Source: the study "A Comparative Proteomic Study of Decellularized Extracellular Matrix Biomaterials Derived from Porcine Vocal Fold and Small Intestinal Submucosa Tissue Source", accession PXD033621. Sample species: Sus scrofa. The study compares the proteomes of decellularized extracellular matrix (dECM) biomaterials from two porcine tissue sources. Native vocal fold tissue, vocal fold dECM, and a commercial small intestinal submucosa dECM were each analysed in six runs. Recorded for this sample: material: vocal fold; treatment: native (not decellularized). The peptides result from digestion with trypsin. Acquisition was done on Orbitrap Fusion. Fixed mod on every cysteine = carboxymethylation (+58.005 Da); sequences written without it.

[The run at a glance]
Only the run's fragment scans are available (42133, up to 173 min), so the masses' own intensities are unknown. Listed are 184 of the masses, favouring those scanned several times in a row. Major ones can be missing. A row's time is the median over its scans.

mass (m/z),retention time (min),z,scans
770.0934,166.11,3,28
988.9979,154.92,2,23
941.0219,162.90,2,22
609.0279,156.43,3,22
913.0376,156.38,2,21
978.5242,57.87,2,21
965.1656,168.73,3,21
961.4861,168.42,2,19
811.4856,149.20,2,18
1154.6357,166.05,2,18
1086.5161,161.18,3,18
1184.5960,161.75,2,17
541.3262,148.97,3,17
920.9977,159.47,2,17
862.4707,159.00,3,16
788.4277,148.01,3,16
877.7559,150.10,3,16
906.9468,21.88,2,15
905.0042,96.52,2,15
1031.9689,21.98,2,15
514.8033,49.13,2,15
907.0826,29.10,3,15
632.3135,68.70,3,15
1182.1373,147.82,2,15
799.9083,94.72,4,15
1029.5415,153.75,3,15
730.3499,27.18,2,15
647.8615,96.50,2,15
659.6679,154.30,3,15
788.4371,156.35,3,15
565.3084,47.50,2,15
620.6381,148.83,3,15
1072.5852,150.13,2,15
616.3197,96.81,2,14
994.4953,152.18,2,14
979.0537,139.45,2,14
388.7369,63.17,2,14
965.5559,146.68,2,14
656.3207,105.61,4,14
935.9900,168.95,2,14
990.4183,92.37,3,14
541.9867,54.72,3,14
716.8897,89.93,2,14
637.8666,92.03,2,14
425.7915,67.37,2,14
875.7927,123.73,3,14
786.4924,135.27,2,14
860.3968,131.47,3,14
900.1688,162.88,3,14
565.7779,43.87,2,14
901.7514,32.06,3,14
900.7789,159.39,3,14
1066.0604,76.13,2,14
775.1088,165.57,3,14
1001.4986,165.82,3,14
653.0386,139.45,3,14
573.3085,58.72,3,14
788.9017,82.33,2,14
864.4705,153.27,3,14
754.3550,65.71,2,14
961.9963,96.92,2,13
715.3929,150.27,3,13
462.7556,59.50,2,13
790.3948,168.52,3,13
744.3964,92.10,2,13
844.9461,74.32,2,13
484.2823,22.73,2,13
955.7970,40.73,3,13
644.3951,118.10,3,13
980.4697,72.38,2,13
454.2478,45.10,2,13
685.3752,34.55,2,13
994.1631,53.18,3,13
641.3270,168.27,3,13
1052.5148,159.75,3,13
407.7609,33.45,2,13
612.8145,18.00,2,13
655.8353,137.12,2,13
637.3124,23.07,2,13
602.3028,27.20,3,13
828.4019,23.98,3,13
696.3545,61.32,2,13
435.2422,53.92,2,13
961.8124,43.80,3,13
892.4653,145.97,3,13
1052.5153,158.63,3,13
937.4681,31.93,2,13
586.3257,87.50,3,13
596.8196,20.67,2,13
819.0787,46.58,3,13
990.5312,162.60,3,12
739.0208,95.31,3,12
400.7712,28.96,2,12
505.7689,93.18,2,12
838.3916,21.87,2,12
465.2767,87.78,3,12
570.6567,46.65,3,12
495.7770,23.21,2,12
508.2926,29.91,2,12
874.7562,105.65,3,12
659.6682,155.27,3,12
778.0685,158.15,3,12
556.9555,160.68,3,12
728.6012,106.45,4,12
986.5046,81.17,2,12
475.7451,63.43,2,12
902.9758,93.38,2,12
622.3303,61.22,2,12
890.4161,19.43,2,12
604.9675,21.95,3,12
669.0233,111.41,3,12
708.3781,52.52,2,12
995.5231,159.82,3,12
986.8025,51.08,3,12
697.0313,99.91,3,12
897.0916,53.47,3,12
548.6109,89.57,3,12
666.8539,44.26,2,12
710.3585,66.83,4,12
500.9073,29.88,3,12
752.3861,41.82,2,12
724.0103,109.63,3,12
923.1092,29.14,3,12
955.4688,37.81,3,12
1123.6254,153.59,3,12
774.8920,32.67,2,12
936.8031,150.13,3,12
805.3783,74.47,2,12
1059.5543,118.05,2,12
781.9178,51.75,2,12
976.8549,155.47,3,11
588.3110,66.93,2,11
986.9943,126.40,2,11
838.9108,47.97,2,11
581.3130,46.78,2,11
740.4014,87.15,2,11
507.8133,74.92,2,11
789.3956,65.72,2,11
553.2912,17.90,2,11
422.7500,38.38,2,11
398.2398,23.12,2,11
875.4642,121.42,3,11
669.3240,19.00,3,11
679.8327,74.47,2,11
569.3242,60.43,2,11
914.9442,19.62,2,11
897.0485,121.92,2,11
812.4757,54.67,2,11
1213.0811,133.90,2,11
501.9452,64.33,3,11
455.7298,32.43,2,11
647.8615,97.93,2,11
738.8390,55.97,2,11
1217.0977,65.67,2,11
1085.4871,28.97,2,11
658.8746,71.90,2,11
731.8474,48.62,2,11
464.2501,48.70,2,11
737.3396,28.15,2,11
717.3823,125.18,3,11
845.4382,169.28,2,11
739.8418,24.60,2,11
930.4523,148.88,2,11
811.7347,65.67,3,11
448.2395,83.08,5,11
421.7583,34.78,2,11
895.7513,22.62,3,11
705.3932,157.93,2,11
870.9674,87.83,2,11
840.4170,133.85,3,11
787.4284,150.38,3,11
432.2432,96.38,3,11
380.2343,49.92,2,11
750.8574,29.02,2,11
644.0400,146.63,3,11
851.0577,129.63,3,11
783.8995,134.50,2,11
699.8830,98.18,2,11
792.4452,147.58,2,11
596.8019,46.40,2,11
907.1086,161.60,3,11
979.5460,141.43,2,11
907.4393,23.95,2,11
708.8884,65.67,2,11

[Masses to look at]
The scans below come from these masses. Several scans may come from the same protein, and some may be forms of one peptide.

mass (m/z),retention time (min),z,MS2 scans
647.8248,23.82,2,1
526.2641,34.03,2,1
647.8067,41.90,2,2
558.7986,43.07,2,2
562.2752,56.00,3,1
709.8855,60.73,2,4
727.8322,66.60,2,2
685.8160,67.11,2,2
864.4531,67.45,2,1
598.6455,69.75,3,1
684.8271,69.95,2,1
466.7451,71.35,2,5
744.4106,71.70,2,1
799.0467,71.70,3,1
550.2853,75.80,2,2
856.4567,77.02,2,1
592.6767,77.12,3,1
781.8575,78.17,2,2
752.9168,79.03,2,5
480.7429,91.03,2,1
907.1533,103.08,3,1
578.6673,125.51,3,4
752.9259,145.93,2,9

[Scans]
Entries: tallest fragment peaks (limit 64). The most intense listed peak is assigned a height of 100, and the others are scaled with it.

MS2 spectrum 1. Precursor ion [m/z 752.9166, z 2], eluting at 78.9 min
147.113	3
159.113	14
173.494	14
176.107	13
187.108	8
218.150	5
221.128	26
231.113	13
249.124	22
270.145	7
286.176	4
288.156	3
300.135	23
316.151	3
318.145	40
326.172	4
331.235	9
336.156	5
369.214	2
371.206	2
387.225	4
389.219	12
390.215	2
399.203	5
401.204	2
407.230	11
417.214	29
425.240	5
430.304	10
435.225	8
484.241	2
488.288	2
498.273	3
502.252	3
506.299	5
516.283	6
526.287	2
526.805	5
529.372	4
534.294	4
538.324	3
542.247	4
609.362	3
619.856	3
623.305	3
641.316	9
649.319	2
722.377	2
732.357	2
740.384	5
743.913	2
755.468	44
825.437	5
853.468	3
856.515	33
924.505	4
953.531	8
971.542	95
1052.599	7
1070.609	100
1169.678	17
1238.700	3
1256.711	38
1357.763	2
Fragment ions: 147.113 (y1+); 218.150 (y2+); 331.235 (y3+); 430.304 (y4+); 529.372 (y5+); 755.468 (y7+); 856.515 (y8+); 971.542 (y9+); 1070.609 (y10+); 1169.678 (y11+); 1256.711 (y12+); 1357.763 (y13+); 249.124 (b2+); 336.156 (b3+); 435.225 (b4+); 534.294 (b5+); 649.319 (b6+); 953.531 (y9-H2O+); 1052.599 (y10-H2O+); 526.805 (y10-H2O++); 1238.700 (y12-H2O+); 619.856 (y12-H2O++); 231.113 (b2-H2O+); 318.145 (b3-H2O+); 417.214 (b4-H2O+); 516.283 (b5-H2O+); 732.357 (b7-H2O+); 221.128 (a2+); 407.230 (a4+); 506.299 (a5+); 743.913 (precursor-H2O++); 159.113 (int(SV-CO)); 187.108 (int(SV)); 270.145 (int(TSV-H2O)); 286.176 (int(SVV)); 288.156 (int(TSV)); 316.151 (int(VDT)); 326.172 (int(PEV)); 387.225 (int(TSVV)); 401.204 (int(SVVD)); 425.240 (int(PEVV)); 538.324 (int(PEVVL)); 609.362 (int(PEVVLA))
Leading candidate: FTSVVDTPEVVLAK
Probability correct: 0.99
From: Nebulin isoform 3 (A0A481BBQ7)

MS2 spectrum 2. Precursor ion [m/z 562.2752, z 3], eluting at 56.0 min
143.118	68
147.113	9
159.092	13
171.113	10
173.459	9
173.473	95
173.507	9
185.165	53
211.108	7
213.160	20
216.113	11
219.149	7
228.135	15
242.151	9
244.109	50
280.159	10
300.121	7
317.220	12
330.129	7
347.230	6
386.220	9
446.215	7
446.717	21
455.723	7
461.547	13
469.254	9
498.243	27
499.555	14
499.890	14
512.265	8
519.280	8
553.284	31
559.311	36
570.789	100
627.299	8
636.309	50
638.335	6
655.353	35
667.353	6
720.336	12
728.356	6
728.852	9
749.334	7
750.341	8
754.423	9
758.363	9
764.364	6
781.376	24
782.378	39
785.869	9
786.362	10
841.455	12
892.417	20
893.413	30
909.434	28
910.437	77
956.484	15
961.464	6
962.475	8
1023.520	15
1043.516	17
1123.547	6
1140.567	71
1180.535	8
Fragment ions: 147.113 (y1+); 469.254 (y4+); 655.353 (y6+); 754.423 (y7+); 841.455 (y8+); 956.484 (y9+); 1043.516 (y10+); 1140.567 (y11+); 570.789 (y11++); 636.309 (y12++); 171.113 (b2+); 228.135 (b3+); 1123.547 (y11-NH3+); 627.299 (y12-H2O++); 720.336 (y13-H2O++); 143.118 (a2+); 300.121 (int(PSD)); 159.092 (Imm-W)
Leading candidate: GIGWMPSDSVSVNHAK
Probability correct: 0.99
From: Nebulin isoform 3 (A0A481BBQ7)

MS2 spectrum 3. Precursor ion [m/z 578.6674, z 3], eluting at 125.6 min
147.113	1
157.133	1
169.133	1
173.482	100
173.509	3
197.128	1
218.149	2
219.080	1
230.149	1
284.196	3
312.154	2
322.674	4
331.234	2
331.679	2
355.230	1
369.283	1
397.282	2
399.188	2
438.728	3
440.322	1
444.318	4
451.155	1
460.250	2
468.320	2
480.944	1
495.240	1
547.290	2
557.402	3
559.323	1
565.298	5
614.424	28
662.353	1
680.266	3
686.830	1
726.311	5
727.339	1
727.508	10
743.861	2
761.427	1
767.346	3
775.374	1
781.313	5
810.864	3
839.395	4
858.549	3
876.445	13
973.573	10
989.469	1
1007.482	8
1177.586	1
Fragment ions: 147.113 (y1+); 218.149 (y2+); 331.234 (y3+); 444.318 (y4+); 557.402 (y5+); 614.424 (y6+); 727.508 (y7+); 858.549 (y8+); 973.573 (y9+); 230.149 (b2+); 565.298 (b5+); 662.353 (b6+); 331.679 (b6++); 876.445 (b8+); 438.728 (b8++); 1007.482 (b9+); 1177.586 (b11+); 460.250 (b4-H2O+); 547.290 (b5-H2O+); 322.674 (b6-H2O++); 989.469 (b9-H2O+); 495.240 (b9-H2O++); 169.133 (int(PV-CO)); 197.128 (int(PV)); 284.196 (int(LGI)); 312.154 (int(PVD)); 397.282 (int(LGIL)); 399.188 (int(SPVD))
Leading candidate: TKFTSPVDMLGILLAK
Probability correct: 0.99
From: Nebulin isoform 3 (A0A481BBQ7)

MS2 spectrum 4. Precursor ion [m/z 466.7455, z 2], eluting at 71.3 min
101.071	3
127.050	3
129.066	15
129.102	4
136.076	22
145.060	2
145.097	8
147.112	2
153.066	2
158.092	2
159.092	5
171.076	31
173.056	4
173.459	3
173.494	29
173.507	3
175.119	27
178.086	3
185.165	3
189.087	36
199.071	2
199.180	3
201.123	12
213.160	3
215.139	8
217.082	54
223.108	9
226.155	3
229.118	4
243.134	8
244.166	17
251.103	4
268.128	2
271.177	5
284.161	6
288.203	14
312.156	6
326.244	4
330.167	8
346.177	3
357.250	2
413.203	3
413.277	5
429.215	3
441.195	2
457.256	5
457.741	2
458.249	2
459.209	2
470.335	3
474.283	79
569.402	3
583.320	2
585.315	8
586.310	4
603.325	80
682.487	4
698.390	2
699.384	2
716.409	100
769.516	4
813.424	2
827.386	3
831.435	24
Fragment ions: 175.119 (y1+); 288.203 (y2+); 474.283 (y3+); 603.325 (y4+); 716.409 (y5+); 831.435 (y6+); 217.082 (b2+); 330.167 (b3+); 459.209 (b4+); 158.092 (y1-NH3+); 271.177 (y2-NH3+); 457.256 (y3-NH3+); 585.315 (y4-H2O+); 699.384 (y5-NH3+); 813.424 (y6-H2O+); 199.071 (b2-H2O+); 312.156 (b3-H2O+); 441.195 (b4-H2O+); 189.087 (a2+); 457.741 (precursor-H2O++); 201.123 (int(DL-CO)); 215.139 (int(LE-CO)); 229.118 (int(DL)); 243.134 (int(LE)); 429.215 (int(LEW)); 159.092 (Imm-W)
Leading candidate: TDLEWLR
Probability correct: 0.99
From: Nebulin isoform 3 (A0A481BBQ7)

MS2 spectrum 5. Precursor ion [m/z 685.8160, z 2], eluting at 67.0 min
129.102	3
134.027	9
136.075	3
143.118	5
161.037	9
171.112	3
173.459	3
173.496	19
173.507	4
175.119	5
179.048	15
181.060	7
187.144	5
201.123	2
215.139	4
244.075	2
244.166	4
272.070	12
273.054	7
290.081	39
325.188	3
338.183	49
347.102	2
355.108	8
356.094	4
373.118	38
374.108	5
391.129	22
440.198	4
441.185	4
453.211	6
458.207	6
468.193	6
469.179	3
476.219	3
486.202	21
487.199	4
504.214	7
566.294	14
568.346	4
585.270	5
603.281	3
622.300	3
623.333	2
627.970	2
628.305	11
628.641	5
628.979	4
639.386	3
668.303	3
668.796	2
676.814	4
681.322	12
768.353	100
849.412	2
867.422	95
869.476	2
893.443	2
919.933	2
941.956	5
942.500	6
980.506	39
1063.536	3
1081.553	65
Fragment ions: 175.119 (y1+); 338.183 (y2+); 453.211 (y3+); 566.294 (y4+); 681.322 (y5+); 768.353 (y6+); 867.422 (y7+); 980.506 (y8+); 1081.553 (y9+); 290.081 (b2+); 391.129 (b3+); 504.214 (b4+); 603.281 (b5+); 849.412 (y7-H2O+); 1063.536 (y9-H2O+); 272.070 (b2-H2O+); 273.054 (b2-NH3+); 373.118 (b3-H2O+); 486.202 (b4-H2O+); 585.270 (b5-H2O+); 134.027 (a1+); 476.219 (a4+); 676.814 (precursor-H2O++); 187.144 (int(TL-CO)); 215.139 (int(TL)); 136.075 (Imm-Y)
Leading candidate: CQTLVSDIDYR
Probability correct: 0.99
From: Nebulin isoform 3 (A0A481BBQ7)

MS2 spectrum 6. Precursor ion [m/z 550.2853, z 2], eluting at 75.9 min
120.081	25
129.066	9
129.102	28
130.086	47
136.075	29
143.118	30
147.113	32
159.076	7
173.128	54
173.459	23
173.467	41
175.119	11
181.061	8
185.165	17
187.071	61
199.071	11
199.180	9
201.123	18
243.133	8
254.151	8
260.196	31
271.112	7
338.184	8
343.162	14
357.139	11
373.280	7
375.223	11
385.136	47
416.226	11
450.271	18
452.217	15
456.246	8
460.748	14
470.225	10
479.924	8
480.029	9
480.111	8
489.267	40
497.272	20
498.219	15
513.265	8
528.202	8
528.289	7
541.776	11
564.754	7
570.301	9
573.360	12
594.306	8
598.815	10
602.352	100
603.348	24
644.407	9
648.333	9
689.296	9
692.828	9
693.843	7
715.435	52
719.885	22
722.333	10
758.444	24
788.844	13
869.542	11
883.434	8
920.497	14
Fragment ions: 147.113 (y1+); 260.196 (y2+); 375.223 (y3+); 489.267 (y4+); 602.352 (y5+); 715.435 (y6+); 199.071 (b2+); 385.136 (b4+); 498.219 (b5+); 129.102 (y1-H2O+); 130.086 (y1-NH3+); 181.061 (b2-H2O+); 357.139 (a4+); 470.225 (a5+); 541.776 (precursor-NH3++); 343.162 (int(LND)); 456.246 (int(ILND))
Leading candidate: [Gln->pyro-Glu]-QSGEILNDIK
Probability correct: 0.99
From: Nebulin isoform 3 (A0A481BBQ7)

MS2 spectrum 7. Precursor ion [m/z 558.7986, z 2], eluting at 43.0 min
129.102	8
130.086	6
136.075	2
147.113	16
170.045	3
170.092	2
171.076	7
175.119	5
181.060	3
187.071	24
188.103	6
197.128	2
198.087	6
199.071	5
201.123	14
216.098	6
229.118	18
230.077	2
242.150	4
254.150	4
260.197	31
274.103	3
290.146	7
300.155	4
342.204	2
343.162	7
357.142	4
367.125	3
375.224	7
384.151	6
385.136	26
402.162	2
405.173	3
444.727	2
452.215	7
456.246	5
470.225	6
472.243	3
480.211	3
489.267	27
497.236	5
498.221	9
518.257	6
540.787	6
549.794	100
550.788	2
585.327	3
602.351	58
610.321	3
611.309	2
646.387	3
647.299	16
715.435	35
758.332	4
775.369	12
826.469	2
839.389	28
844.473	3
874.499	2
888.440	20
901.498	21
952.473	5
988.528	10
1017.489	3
Relative to scan 6, the neutral mass is about 17.03 Da heavier. Recurring here: that scan's y1+, y2+, y3+, y4+, y5+ and y6+. Shifted by that mass: scan 6's b2+ to 216.098, b4+ to 402.162.
Fragment ions: 147.113 (y1+); 260.197 (y2+); 375.224 (y3+); 489.267 (y4+); 602.351 (y5+); 715.435 (y6+); 844.473 (y7+); 901.498 (y8+); 988.528 (y9+); 216.098 (b2+); 402.162 (b4+); 129.102 (y1-H2O+); 130.086 (y1-NH3+); 472.243 (y4-NH3+); 585.327 (y5-NH3+); 826.469 (y7-H2O+); 198.087 (b2-H2O+); 199.071 (b2-NH3+); 384.151 (b4-H2O+); 385.136 (b4-NH3+); 497.236 (b5-H2O+); 498.221 (b5-NH3+); 610.321 (b6-H2O+); 611.309 (b6-NH3+); 839.389 (b8-H2O+); 952.473 (b9-H2O+); 188.103 (a2+); 549.794 (precursor-H2O++); 187.071 (int(GE)); 201.123 (int(DI-CO)); 229.118 (int(DI)); 230.077 (int(ND)); 274.103 (int(SGE)); 300.155 (int(GEI)); 343.162 (int(LND)); 456.246 (int(ILND))
Leading candidate: QSGEILNDIK
Probability correct: 0.99
From: Nebulin isoform 3 (A0A481BBQ7)

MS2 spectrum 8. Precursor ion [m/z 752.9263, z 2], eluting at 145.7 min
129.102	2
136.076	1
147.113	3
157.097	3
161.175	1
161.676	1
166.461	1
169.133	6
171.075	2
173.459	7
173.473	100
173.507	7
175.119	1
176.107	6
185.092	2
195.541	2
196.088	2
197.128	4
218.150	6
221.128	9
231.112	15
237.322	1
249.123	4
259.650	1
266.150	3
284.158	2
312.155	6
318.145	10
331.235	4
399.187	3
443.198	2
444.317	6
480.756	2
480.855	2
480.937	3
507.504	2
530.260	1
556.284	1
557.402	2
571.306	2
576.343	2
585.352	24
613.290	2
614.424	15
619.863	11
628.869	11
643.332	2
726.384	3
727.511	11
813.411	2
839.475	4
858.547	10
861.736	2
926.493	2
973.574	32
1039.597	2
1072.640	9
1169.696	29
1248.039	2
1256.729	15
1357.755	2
Compared with scan 3, this peptide measures about 229.14 Da lighter. Shared peaks include that scan's y2+, y3+, y4+, y5+, y6+, y7+, y8+ and y9+.
Fragment ions: 147.113 (y1+); 218.150 (y2+); 331.235 (y3+); 444.317 (y4+); 557.402 (y5+); 614.424 (y6+); 727.511 (y7+); 858.547 (y8+); 973.574 (y9+); 1072.640 (y10+); 1169.696 (y11+); 585.352 (y11++); 1256.729 (y12+); 628.869 (y12++); 249.123 (b2+); 129.102 (y1-H2O+); 576.343 (y11-H2O++); 619.863 (y12-H2O++); 231.112 (b2-H2O+); 318.145 (b3-H2O+); 221.128 (a2+); 157.097 (int(SP-CO)); 169.133 (int(PV-CO)); 185.092 (int(SP)); 197.128 (int(PV)); 266.150 (int(SPV-H2O)); 284.158 (int(SPV)); 312.155 (int(PVD)); 399.187 (int(SPVD)); 443.198 (int(PVDM))
Leading candidate: FTSPVDMLGILLAK
Probability correct: 0.99
From: Nebulin isoform 3 (A0A481BBQ7)

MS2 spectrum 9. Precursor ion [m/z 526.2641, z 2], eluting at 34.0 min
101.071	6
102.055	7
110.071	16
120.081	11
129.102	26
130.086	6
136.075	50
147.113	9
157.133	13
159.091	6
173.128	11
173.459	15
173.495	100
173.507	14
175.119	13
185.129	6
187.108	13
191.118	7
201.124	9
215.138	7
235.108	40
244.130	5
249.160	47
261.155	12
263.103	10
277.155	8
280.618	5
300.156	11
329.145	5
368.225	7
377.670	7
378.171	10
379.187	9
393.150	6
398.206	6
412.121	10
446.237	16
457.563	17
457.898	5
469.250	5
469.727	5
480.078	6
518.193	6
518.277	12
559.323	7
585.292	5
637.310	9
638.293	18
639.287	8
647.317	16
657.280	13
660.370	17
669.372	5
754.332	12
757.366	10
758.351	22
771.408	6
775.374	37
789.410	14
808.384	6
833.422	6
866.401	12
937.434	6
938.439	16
Fragment ions: 147.113 (y1+); 261.155 (y2+); 518.277 (y4+); 647.317 (y5+); 775.374 (y6+); 938.439 (y7+); 469.727 (y7++); 277.155 (b2+); 129.102 (y1-H2O+); 130.086 (y1-NH3+); 244.130 (y2-NH3+); 757.366 (y6-H2O+); 758.351 (y6-NH3+); 379.187 (y6-H2O++); 249.160 (a2+); 329.145 (int(QEA)); 101.071 (Imm-Q); 102.055 (Imm-E); 136.075 (Imm-Y); 159.091 (Imm-W)
Leading candidate: LYQEAWNK
Probability correct: 0.99
From: Nebulin isoform 3 (A0A481BBQ7)

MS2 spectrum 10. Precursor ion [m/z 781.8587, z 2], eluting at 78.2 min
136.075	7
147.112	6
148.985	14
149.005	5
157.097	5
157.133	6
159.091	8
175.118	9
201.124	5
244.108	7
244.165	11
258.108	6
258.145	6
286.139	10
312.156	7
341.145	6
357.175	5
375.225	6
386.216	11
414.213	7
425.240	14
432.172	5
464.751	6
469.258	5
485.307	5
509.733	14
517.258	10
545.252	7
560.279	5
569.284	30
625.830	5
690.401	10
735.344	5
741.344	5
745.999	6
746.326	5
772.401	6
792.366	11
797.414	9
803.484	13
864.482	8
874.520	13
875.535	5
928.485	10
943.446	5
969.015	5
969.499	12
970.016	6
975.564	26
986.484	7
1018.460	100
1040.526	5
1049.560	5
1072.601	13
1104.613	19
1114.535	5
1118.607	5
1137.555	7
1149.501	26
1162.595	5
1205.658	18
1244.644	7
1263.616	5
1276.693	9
Fragment ions: 175.118 (y1+); 735.344 (y6+); 792.366 (y7+); 1018.460 (y9+); 509.733 (y9++); 1149.501 (y10+); 414.213 (b4+); 545.252 (b5+); 386.216 (a4+); 517.258 (a5+); 159.091 (Imm-W)
Leading candidate: GIGWMPEGSVEMNR
Probability correct: 0.90
From: Nebulin isoform 3 (A0A481BBQ7)

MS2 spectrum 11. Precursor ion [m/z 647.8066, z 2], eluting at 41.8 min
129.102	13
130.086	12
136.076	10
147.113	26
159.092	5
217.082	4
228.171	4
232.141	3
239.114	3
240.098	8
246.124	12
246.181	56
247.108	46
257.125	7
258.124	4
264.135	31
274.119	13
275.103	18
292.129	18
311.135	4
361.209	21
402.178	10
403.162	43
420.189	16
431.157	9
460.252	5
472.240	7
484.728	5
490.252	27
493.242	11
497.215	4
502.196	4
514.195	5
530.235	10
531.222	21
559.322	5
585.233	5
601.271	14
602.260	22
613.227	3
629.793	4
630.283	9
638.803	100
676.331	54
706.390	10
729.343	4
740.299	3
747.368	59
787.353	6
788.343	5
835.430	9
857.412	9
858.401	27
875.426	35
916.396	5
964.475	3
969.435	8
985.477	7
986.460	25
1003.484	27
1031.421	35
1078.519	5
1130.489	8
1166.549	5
Fragment ions: 147.113 (y1+); 246.181 (y2+); 361.209 (y3+); 490.252 (y4+); 676.331 (y5+); 747.368 (y6+); 875.426 (y7+); 1003.484 (y8+); 1166.549 (y9+); 292.129 (b2+); 420.189 (b3+); 129.102 (y1-H2O+); 130.086 (y1-NH3+); 228.171 (y2-H2O+); 472.240 (y4-H2O+); 857.412 (y7-H2O+); 858.401 (y7-NH3+); 985.477 (y8-H2O+); 986.460 (y8-NH3+); 493.242 (y8-H2O++); 274.119 (b2-H2O+); 275.103 (b2-NH3+); 402.178 (b3-H2O+); 403.162 (b3-NH3+); 530.235 (b4-H2O+); 531.222 (b4-NH3+); 601.271 (b5-H2O+); 602.260 (b5-NH3+); 787.353 (b6-H2O+); 788.343 (b6-NH3+); 916.396 (b7-H2O+); 1031.421 (b8-H2O+); 1130.489 (b9-H2O+); 264.135 (a2+); 638.803 (precursor-H2O++); 257.125 (int(QQ)); 258.124 (int(AW)); 431.157 (int(WED)); 502.196 (int(AWED)); 136.076 (Imm-Y); 159.092 (Imm-W)
Leading candidate: QYQQAWEDVK
Probability correct: 0.99
From: Nebulin isoform 3 (A0A481BBQ7)

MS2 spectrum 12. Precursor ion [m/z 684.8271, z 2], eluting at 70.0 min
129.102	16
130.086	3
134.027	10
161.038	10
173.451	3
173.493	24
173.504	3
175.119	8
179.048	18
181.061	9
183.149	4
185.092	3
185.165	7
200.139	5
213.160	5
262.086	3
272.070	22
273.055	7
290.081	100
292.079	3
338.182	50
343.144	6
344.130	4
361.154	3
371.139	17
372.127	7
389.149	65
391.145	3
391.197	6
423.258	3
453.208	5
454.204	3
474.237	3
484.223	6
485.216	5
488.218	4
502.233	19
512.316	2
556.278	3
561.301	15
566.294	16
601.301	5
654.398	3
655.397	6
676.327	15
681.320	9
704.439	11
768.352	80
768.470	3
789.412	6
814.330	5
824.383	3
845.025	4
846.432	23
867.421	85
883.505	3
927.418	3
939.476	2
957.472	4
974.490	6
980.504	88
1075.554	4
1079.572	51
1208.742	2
Fragment ions: 175.119 (y1+); 338.182 (y2+); 453.208 (y3+); 566.294 (y4+); 681.320 (y5+); 768.352 (y6+); 867.421 (y7+); 980.504 (y8+); 1079.572 (y9+); 290.081 (b2+); 389.149 (b3+); 502.233 (b4+); 601.301 (b5+); 272.070 (b2-H2O+); 273.055 (b2-NH3+); 371.139 (b3-H2O+); 484.223 (b4-H2O+); 134.027 (a1+); 262.086 (a2+); 361.154 (a3+); 474.237 (a4+); 185.165 (int(VL-CO)); 213.160 (int(VL))
Leading candidate: CQVLVSDIDYR
Probability correct: 0.99
From: Nebulin isoform 3 (A0A481BBQ7)

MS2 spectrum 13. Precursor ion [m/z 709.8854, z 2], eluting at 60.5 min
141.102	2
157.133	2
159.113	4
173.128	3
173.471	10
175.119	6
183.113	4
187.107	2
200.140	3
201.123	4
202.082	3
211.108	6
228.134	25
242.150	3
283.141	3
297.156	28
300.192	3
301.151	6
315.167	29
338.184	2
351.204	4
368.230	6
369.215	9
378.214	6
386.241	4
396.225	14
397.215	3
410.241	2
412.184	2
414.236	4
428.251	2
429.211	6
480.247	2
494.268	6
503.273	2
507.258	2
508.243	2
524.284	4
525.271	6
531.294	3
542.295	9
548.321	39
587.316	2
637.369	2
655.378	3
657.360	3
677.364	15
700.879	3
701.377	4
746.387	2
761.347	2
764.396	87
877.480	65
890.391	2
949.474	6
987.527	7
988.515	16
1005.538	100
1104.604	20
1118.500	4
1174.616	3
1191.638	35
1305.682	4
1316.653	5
Fragment ions: 175.119 (y1+); 338.184 (y2+); 548.321 (y4+); 677.364 (y5+); 764.396 (y6+); 877.480 (y7+); 1005.538 (y8+); 503.273 (y8++); 1104.604 (y9+); 1191.638 (y10+); 1305.682 (y11+); 228.134 (b2+); 315.167 (b3+); 414.236 (b4+); 542.295 (b5+); 655.378 (b6+); 531.294 (y4-NH3+); 746.387 (y6-H2O+); 987.527 (y8-H2O+); 988.515 (y8-NH3+); 494.268 (y8-H2O++); 1174.616 (y10-NH3+); 587.316 (y10-H2O++); 211.108 (b2-NH3+); 297.156 (b3-H2O+); 396.225 (b4-H2O+); 524.284 (b5-H2O+); 525.271 (b5-NH3+); 637.369 (b6-H2O+); 200.140 (a2+); 386.241 (a4+); 700.879 (precursor-H2O++); 701.377 (precursor-NH3++); 159.113 (int(SV-CO)); 173.128 (int(IS-CO)); 183.113 (int(IS-H2O)); 187.107 (int(SV)); 201.123 (int(IS)); 202.082 (int(NS)); 242.150 (int(QI)); 283.141 (int(NSV-H2O)); 301.151 (int(NSV)); 428.251 (int(SVQI)); 429.211 (int(NSVQ))
Leading candidate: INSVQISEPLYR
Probability correct: 0.99
From: Nebulin isoform 3 (A0A481BBQ7)

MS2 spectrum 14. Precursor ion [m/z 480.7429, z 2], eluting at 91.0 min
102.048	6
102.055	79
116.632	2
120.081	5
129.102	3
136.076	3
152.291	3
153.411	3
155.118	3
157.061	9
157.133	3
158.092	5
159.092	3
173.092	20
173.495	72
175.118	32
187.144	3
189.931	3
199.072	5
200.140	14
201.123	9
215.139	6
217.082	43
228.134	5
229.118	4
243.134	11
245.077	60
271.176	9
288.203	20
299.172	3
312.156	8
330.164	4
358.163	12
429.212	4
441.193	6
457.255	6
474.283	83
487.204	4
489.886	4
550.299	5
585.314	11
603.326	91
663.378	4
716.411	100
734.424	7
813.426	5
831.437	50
Compared with scan 4, the neutral mass is about 27.99 Da heavier. The peaks in common include that scan's y1+, y2+, y3+, y4+, y5+ and y6+. Shifted by that mass: that scan's b2+ to 245.077, b3+ to 358.163, b4+ to 487.204.
Fragment ions: 175.118 (y1+); 288.203 (y2+); 474.283 (y3+); 603.326 (y4+); 716.411 (y5+); 831.437 (y6+); 245.077 (b2+); 358.163 (b3+); 487.204 (b4+); 158.092 (y1-NH3+); 271.176 (y2-NH3+); 457.255 (y3-NH3+); 585.314 (y4-H2O+); 813.426 (y6-H2O+); 102.055 (a1+); 217.082 (a2+); 330.164 (a3+); 201.123 (int(DL-CO)); 215.139 (int(LE-CO)); 229.118 (int(DL)); 243.134 (int(LE)); 429.212 (int(LEW)); 159.092 (Imm-W)
Leading candidate: [Formyl]-TDLEWLR
Probability correct: 0.80
Competing matches: T[Formyl]DLEWLR - 0.10
From: Nebulin isoform 3 (A0A481BBQ7)

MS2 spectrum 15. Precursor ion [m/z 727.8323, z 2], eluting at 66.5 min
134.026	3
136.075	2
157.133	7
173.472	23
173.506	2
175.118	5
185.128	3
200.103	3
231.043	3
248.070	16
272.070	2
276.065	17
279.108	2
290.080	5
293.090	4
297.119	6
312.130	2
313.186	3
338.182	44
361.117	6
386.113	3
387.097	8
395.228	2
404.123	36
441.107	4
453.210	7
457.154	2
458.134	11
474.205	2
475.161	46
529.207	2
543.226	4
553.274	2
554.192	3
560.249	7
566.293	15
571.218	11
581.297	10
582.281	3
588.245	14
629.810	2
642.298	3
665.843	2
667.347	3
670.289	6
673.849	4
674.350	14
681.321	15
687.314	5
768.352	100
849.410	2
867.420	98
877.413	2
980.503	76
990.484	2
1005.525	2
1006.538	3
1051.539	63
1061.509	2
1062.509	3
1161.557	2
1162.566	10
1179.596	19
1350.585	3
Fragment ions: 175.118 (y1+); 338.182 (y2+); 453.210 (y3+); 566.293 (y4+); 681.321 (y5+); 768.352 (y6+); 867.420 (y7+); 980.503 (y8+); 1051.539 (y9+); 1179.596 (y10+); 276.065 (b2+); 404.123 (b3+); 475.161 (b4+); 588.245 (b5+); 687.314 (b6+); 849.410 (y7-H2O+); 1162.566 (y10-NH3+); 581.297 (y10-H2O++); 386.113 (b3-H2O+); 387.097 (b3-NH3+); 457.154 (b4-H2O+); 458.134 (b4-NH3+); 571.218 (b5-NH3+); 670.289 (b6-NH3+); 248.070 (a2+); 560.249 (a5+); 157.133 (int(AL-CO)); 185.128 (int(AL)); 200.103 (int(QA)); 290.080 (int(CQ)); 313.186 (int(QAL)); 361.117 (int(CQA)); 136.075 (Imm-Y)
Leading candidate: NCQALVSDIDYR
Probability correct: 0.99
From: Nebulin isoform 3 (A0A481BBQ7)

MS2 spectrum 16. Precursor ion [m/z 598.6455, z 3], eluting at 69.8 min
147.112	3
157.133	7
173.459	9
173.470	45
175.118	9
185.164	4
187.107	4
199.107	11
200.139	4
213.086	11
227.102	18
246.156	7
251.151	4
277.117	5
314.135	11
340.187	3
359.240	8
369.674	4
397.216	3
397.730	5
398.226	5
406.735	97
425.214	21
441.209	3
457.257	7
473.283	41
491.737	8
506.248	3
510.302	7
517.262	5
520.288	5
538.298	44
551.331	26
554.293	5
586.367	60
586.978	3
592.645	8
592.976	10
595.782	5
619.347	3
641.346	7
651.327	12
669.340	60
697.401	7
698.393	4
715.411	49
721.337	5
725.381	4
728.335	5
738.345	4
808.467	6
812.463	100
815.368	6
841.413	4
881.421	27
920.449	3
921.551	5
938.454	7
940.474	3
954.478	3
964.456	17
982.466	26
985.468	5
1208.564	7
Fragment ions: 175.118 (y1+); 246.156 (y2+); 359.240 (y3+); 473.283 (y4+); 586.367 (y5+); 715.411 (y6+); 812.463 (y7+); 406.735 (y7++); 457.257 (y8++); 425.214 (b4+); 538.298 (b5+); 669.340 (b6+); 881.421 (b8+); 441.209 (b8++); 982.466 (b9+); 491.737 (b9++); 1208.564 (b11+); 697.401 (y6-H2O+); 397.730 (y7-H2O++); 398.226 (y7-NH3++); 554.293 (y10-H2O++); 520.288 (b5-H2O+); 651.327 (b6-H2O+); 964.456 (b9-H2O+); 595.782 (b11-H2O++); 397.216 (a4+); 510.302 (a5+); 641.346 (a6+); 954.478 (a9+); 592.645 (precursor-H2O+++); 592.976 (precursor-NH3+++); 187.107 (int(SV)); 199.107 (int(TP)); 213.086 (int(PD)); 227.102 (int(PE)); 251.151 (int(HI)); 314.135 (int(PDT)); 340.187 (int(PEI))
Leading candidate: TSVHIMPDTPEINLAR
Probability correct: 0.99
From: Nebulin isoform 3 (A0A481BBQ7)

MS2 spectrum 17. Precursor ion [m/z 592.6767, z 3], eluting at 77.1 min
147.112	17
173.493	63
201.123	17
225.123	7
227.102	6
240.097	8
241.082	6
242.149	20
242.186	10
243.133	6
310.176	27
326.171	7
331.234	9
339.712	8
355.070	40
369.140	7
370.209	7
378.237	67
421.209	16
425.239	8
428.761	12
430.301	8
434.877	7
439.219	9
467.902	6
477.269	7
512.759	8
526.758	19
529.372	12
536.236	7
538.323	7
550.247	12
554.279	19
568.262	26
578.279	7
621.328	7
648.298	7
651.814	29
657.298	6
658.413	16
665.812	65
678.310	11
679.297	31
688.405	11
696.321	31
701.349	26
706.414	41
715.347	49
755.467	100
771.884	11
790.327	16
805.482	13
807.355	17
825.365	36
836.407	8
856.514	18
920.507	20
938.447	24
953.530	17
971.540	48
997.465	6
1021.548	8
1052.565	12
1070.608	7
Fragment ions: 147.112 (y1+); 331.234 (y3+); 430.301 (y4+); 529.372 (y5+); 658.413 (y6+); 755.467 (y7+); 378.237 (y7++); 856.514 (y8+); 428.761 (y8++); 971.540 (y9+); 1070.608 (y10+); 242.186 (b2+); 706.414 (b6+); 805.482 (b7+); 920.507 (b8+); 1021.548 (b9+); 201.123 (y2-NH3+); 953.530 (y9-H2O+); 477.269 (y9-H2O++); 688.405 (b6-H2O+); 326.171 (int(PEV)); 425.239 (int(PEVV)); 538.323 (int(PEVVL))
Leading candidate: LKYTSIVDTPEVVLAK
Probability correct: 0.99
From: Nebulin isoform 3 (A0A481BBQ7)

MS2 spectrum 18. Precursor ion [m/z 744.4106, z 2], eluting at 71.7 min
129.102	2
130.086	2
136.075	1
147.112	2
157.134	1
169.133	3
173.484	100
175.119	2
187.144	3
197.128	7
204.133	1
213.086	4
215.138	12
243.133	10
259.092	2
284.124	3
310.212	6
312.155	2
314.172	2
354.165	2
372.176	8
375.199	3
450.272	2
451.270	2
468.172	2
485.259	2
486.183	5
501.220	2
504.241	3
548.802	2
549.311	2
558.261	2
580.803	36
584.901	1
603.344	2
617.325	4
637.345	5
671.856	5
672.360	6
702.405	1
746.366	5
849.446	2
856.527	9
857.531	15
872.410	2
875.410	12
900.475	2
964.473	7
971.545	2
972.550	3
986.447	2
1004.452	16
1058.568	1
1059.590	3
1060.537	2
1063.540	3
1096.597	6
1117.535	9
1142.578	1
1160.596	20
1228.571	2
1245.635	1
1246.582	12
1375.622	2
Fragment ions: 147.112 (y1+); 603.344 (y6+); 702.405 (y7+); 849.446 (y8+); 964.473 (y9+); 1063.540 (y10+); 1160.596 (y11+); 580.803 (y11++); 637.345 (y12++); 215.138 (b2+); 129.102 (y1-H2O+); 130.086 (y1-NH3+); 900.475 (y9-CH4SO+); 1096.597 (y11-CH4SO+); 1142.578 (y11-H2O+); 548.802 (y11-CH4SO++); 197.128 (b2-H2O+); 310.212 (b3-H2O+); 187.144 (a2+); 312.155 (int(PVD)); 558.261 (int(PVDM[Oxidation]V))
Leading candidate: ITIPVDM[Oxidation]VSINAAK
Probability correct: 0.99
From: Nebulin isoform 3 (A0A481BBQ7)

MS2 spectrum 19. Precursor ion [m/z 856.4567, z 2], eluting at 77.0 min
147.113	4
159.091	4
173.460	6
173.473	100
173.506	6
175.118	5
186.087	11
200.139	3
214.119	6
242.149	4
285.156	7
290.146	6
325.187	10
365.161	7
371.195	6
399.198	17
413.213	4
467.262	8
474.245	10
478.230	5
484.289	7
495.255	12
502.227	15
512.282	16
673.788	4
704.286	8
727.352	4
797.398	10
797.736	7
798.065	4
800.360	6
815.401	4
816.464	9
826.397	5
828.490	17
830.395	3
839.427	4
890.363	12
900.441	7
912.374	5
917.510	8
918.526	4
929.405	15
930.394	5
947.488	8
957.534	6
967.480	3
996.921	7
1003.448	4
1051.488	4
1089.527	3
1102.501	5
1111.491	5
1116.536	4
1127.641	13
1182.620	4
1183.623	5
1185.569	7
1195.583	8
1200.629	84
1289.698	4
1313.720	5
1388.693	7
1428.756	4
Fragment ions: 147.113 (y1+); 816.464 (y7+); 917.510 (y8+); 1200.629 (y11+); 1313.720 (y12+); 186.087 (b2+); 285.156 (b3+); 399.198 (b4+); 512.282 (b5+); 1182.620 (y11-H2O+); 495.255 (b5-NH3+); 484.289 (a5+); 325.187 (int(NIP)); 1183.623 (y11-H2O+ isotope)
Leading candidate: ANVNIPADTPLMLQSK
Probability correct: 0.90
From: Nebulin isoform 3 (A0A481BBQ7)

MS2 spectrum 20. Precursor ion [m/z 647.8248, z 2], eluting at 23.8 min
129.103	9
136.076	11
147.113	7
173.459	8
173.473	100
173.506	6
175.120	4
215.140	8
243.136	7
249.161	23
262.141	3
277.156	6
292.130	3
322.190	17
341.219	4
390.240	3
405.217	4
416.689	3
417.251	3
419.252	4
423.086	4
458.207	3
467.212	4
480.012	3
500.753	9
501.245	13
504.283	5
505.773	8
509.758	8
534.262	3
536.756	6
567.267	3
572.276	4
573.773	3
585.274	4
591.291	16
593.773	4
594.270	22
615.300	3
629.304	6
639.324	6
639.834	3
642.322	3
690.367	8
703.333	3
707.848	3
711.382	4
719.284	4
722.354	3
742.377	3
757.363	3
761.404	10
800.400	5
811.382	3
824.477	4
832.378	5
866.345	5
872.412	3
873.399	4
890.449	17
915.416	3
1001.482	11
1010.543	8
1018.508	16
Against scan 9, this peptide measures about 243.12 Da heavier. The peaks in common include scan 9's b2+ and y1+. Shifted by that mass, divided by the ion's charge: that scan's y2+ to 504.283 (y4+ here), y4+ to 761.404 (y6+ here), y5+ to 890.449 (y7+ here), y6+ to 1018.508 (y8+ here), y7++ to 591.291 (y9++ here).
Fragment ions: 147.113 (y1+); 262.141 (y2+); 390.240 (y3+); 504.283 (y4+); 690.367 (y5+); 761.404 (y6+); 890.449 (y7+); 1018.508 (y8+); 509.758 (y8++); 591.291 (y9++); 277.156 (b2+); 405.217 (b3+); 534.262 (b4+); 129.103 (y1-H2O+); 1001.482 (y8-NH3+); 500.753 (y8-H2O++); 501.245 (y8-NH3++); 249.161 (a2+); 639.324 (precursor-NH3++); 136.076 (Imm-Y)
Leading candidate: LYQEAWNKDK
Probability correct: 0.99
From: Nebulin isoform 3 (A0A481BBQ7)

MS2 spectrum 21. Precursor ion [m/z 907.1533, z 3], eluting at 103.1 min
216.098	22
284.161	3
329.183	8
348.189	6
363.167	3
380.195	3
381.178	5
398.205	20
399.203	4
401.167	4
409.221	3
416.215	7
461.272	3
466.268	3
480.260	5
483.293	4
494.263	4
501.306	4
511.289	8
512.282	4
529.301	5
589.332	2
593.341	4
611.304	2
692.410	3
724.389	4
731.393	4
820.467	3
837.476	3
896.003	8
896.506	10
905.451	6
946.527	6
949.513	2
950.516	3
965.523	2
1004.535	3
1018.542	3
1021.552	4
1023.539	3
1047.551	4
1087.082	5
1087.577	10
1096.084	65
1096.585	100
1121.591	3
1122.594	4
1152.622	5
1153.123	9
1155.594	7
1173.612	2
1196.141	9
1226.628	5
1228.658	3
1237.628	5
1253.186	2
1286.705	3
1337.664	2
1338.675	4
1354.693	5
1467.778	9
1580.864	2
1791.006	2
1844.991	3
Fragment ions: 348.189 (y3+); 461.272 (y4+); 589.332 (y5+); 905.451 (y8+); 1018.542 (y9+); 1155.594 (y10+); 1226.628 (y11+); 1354.693 (y12+); 1467.778 (y13+); 1580.864 (y14+); 1791.006 (y16+); 896.003 (y16++); 946.527 (y17++); 1047.551 (y19++); 1096.084 (y20++); 1152.622 (y21++); 1196.141 (y22++); 216.098 (b2+); 329.183 (b3+); 416.215 (b4+); 529.301 (b5+); 1337.664 (y12-NH3+); 1087.082 (y20-H2O++); 1087.577 (y20-NH3++); 398.205 (b4-H2O+); 511.289 (b5-H2O+); 1121.591 (b11-H2O+); 501.306 (a5+); 401.167 (int(PSDT)); 611.304 (int(PSDTPL)); 896.506 (y16++ isotope); 1096.585 (y20++ isotope); 1153.123 (y21++ isotope); 1338.675 (y12-NH3+ isotope)
Leading candidate: TNISLPSDTPLILQAHINAMQISNK
Probability correct: 0.99
From: Nebulin isoform 3 (A0A481BBQ7)

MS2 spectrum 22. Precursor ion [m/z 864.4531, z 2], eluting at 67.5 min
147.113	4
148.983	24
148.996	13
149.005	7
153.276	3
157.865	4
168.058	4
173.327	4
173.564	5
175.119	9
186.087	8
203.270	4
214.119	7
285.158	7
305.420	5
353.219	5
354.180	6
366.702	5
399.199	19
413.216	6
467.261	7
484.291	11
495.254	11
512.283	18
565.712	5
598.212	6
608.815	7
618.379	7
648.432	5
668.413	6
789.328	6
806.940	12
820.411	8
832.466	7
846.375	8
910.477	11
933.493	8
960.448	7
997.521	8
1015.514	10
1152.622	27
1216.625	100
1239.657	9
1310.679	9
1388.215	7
Against scan 19, the neutral mass is about 15.99 Da heavier. Recurring here: scan 19's b2+, b3+, b4+, b5+ and y1+. Moved by the same mass: that scan's y7+ to 832.466, y11+ to 1216.625.
Fragment ions: 147.113 (y1+); 832.466 (y7+); 467.261 (y8++); 1216.625 (y11+); 608.815 (y11++); 186.087 (b2+); 285.158 (b3+); 399.199 (b4+); 512.283 (b5+); 1152.622 (y11-CH4SO+); 495.254 (b5-NH3+); 484.291 (a5+); 214.119 (int(NV))
Leading candidate: ANVNIPADTPLM[Oxidation]LQSK
Probability correct: 0.90
From: Nebulin isoform 3 (A0A481BBQ7)

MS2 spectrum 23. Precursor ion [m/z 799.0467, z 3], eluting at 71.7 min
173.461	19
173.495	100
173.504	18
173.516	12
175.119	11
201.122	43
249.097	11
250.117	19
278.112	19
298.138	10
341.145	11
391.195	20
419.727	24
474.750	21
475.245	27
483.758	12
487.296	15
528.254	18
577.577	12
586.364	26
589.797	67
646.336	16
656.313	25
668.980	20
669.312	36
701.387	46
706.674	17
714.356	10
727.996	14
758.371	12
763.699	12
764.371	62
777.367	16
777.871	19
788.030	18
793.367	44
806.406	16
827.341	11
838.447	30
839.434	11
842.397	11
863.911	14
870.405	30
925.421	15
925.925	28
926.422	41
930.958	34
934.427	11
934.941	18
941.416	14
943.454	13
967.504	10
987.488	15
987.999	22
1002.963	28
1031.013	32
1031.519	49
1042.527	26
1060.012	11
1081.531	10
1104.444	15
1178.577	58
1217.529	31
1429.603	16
Fragment ions: 175.119 (y1+); 487.296 (y4+); 586.364 (y5+); 701.387 (y6+); 838.447 (y7+); 419.727 (y7++); 483.758 (y8++); 1081.531 (y9+); 1178.577 (y10+); 589.797 (y10++); 646.336 (y11++); 777.367 (y13++); 870.405 (y14++); 934.427 (y15++); 1002.963 (y16++); 668.980 (y16+++); 706.674 (y17+++); 278.112 (b2+); 391.195 (b3+); 528.254 (b4+); 656.313 (b5+); 842.397 (b6+); 1104.444 (b8+); 1217.529 (b9+); 1429.603 (b11+); 474.750 (y8-H2O++); 475.245 (y8-NH3++); 925.925 (y15-NH3++); 925.421 (b7-H2O+); 926.422 (b7-NH3+); 250.117 (a2+); 793.367 (precursor-NH3+++); 341.145 (int(PDQ)); 669.312 (y16+++ isotope); 777.871 (y13++ isotope)
Leading candidate: NYLHQWTCLPDQHDVIQAR
Probability correct: 0.99
From: Nebulin isoform 3 (A0A481BBQ7)

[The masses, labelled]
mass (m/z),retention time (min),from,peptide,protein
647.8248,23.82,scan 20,LYQEAWNKDK,Nebulin isoform 3 (A0A481BBQ7)
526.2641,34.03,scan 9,LYQEAWNK,Nebulin isoform 3 (A0A481BBQ7)
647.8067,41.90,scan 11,QYQQAWEDVK,Nebulin isoform 3 (A0A481BBQ7)
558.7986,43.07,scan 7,QSGEILNDIK,Nebulin isoform 3 (A0A481BBQ7)
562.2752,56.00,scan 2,GIGWMPSDSVSVNHAK,Nebulin isoform 3 (A0A481BBQ7)
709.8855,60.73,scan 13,INSVQISEPLYR,Nebulin isoform 3 (A0A481BBQ7)
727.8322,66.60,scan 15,NCQALVSDIDYR,Nebulin isoform 3 (A0A481BBQ7)
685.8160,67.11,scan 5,CQTLVSDIDYR,Nebulin isoform 3 (A0A481BBQ7)
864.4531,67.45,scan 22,ANVNIPADTPLM[Oxidation]LQSK,Nebulin isoform 3 (A0A481BBQ7)
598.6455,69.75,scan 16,TSVHIMPDTPEINLAR,Nebulin isoform 3 (A0A481BBQ7)
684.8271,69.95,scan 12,CQVLVSDIDYR,Nebulin isoform 3 (A0A481BBQ7)
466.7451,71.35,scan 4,TDLEWLR,Nebulin isoform 3 (A0A481BBQ7)
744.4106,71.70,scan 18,ITIPVDM[Oxidation]VSINAAK,Nebulin isoform 3 (A0A481BBQ7)
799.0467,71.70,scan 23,NYLHQWTCLPDQHDVIQAR,Nebulin isoform 3 (A0A481BBQ7)
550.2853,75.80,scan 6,[Gln->pyro-Glu]-QSGEILNDIK,Nebulin isoform 3 (A0A481BBQ7)
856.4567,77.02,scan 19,ANVNIPADTPLMLQSK,Nebulin isoform 3 (A0A481BBQ7)
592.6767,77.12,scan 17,LKYTSIVDTPEVVLAK,Nebulin isoform 3 (A0A481BBQ7)
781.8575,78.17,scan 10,GIGWMPEGSVEMNR,Nebulin isoform 3 (A0A481BBQ7)
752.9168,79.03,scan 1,FTSVVDTPEVVLAK,Nebulin isoform 3 (A0A481BBQ7)
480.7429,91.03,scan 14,[Formyl]-TDLEWLR (site uncertain),Nebulin isoform 3 (A0A481BBQ7)
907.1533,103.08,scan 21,TNISLPSDTPLILQAHINAMQISNK,Nebulin isoform 3 (A0A481BBQ7)
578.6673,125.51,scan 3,TKFTSPVDMLGILLAK,Nebulin isoform 3 (A0A481BBQ7)
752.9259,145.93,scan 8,FTSPVDMLGILLAK,Nebulin isoform 3 (A0A481BBQ7)

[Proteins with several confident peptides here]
- Scans 1, 2, 3, 4, 5, 6, 7, 8, 9, 10, 11, 12, 13, 14, 15, 16, 17, 18, 19, 20, 21, 22 and 23: 20 peptides of Nebulin isoform 3 (A0A481BBQ7). These scans cover residues 3298-3313, 3315-3325, 3357-3377, 3399-3412, 3422-3456, 3558-3568, 3656-3667, 3675-3690, 3700-3709, 3786-3799, 3883-3898, 3918-3933, 4042-4072, 4092-4107 and 4141-4150 of its 6704 residues.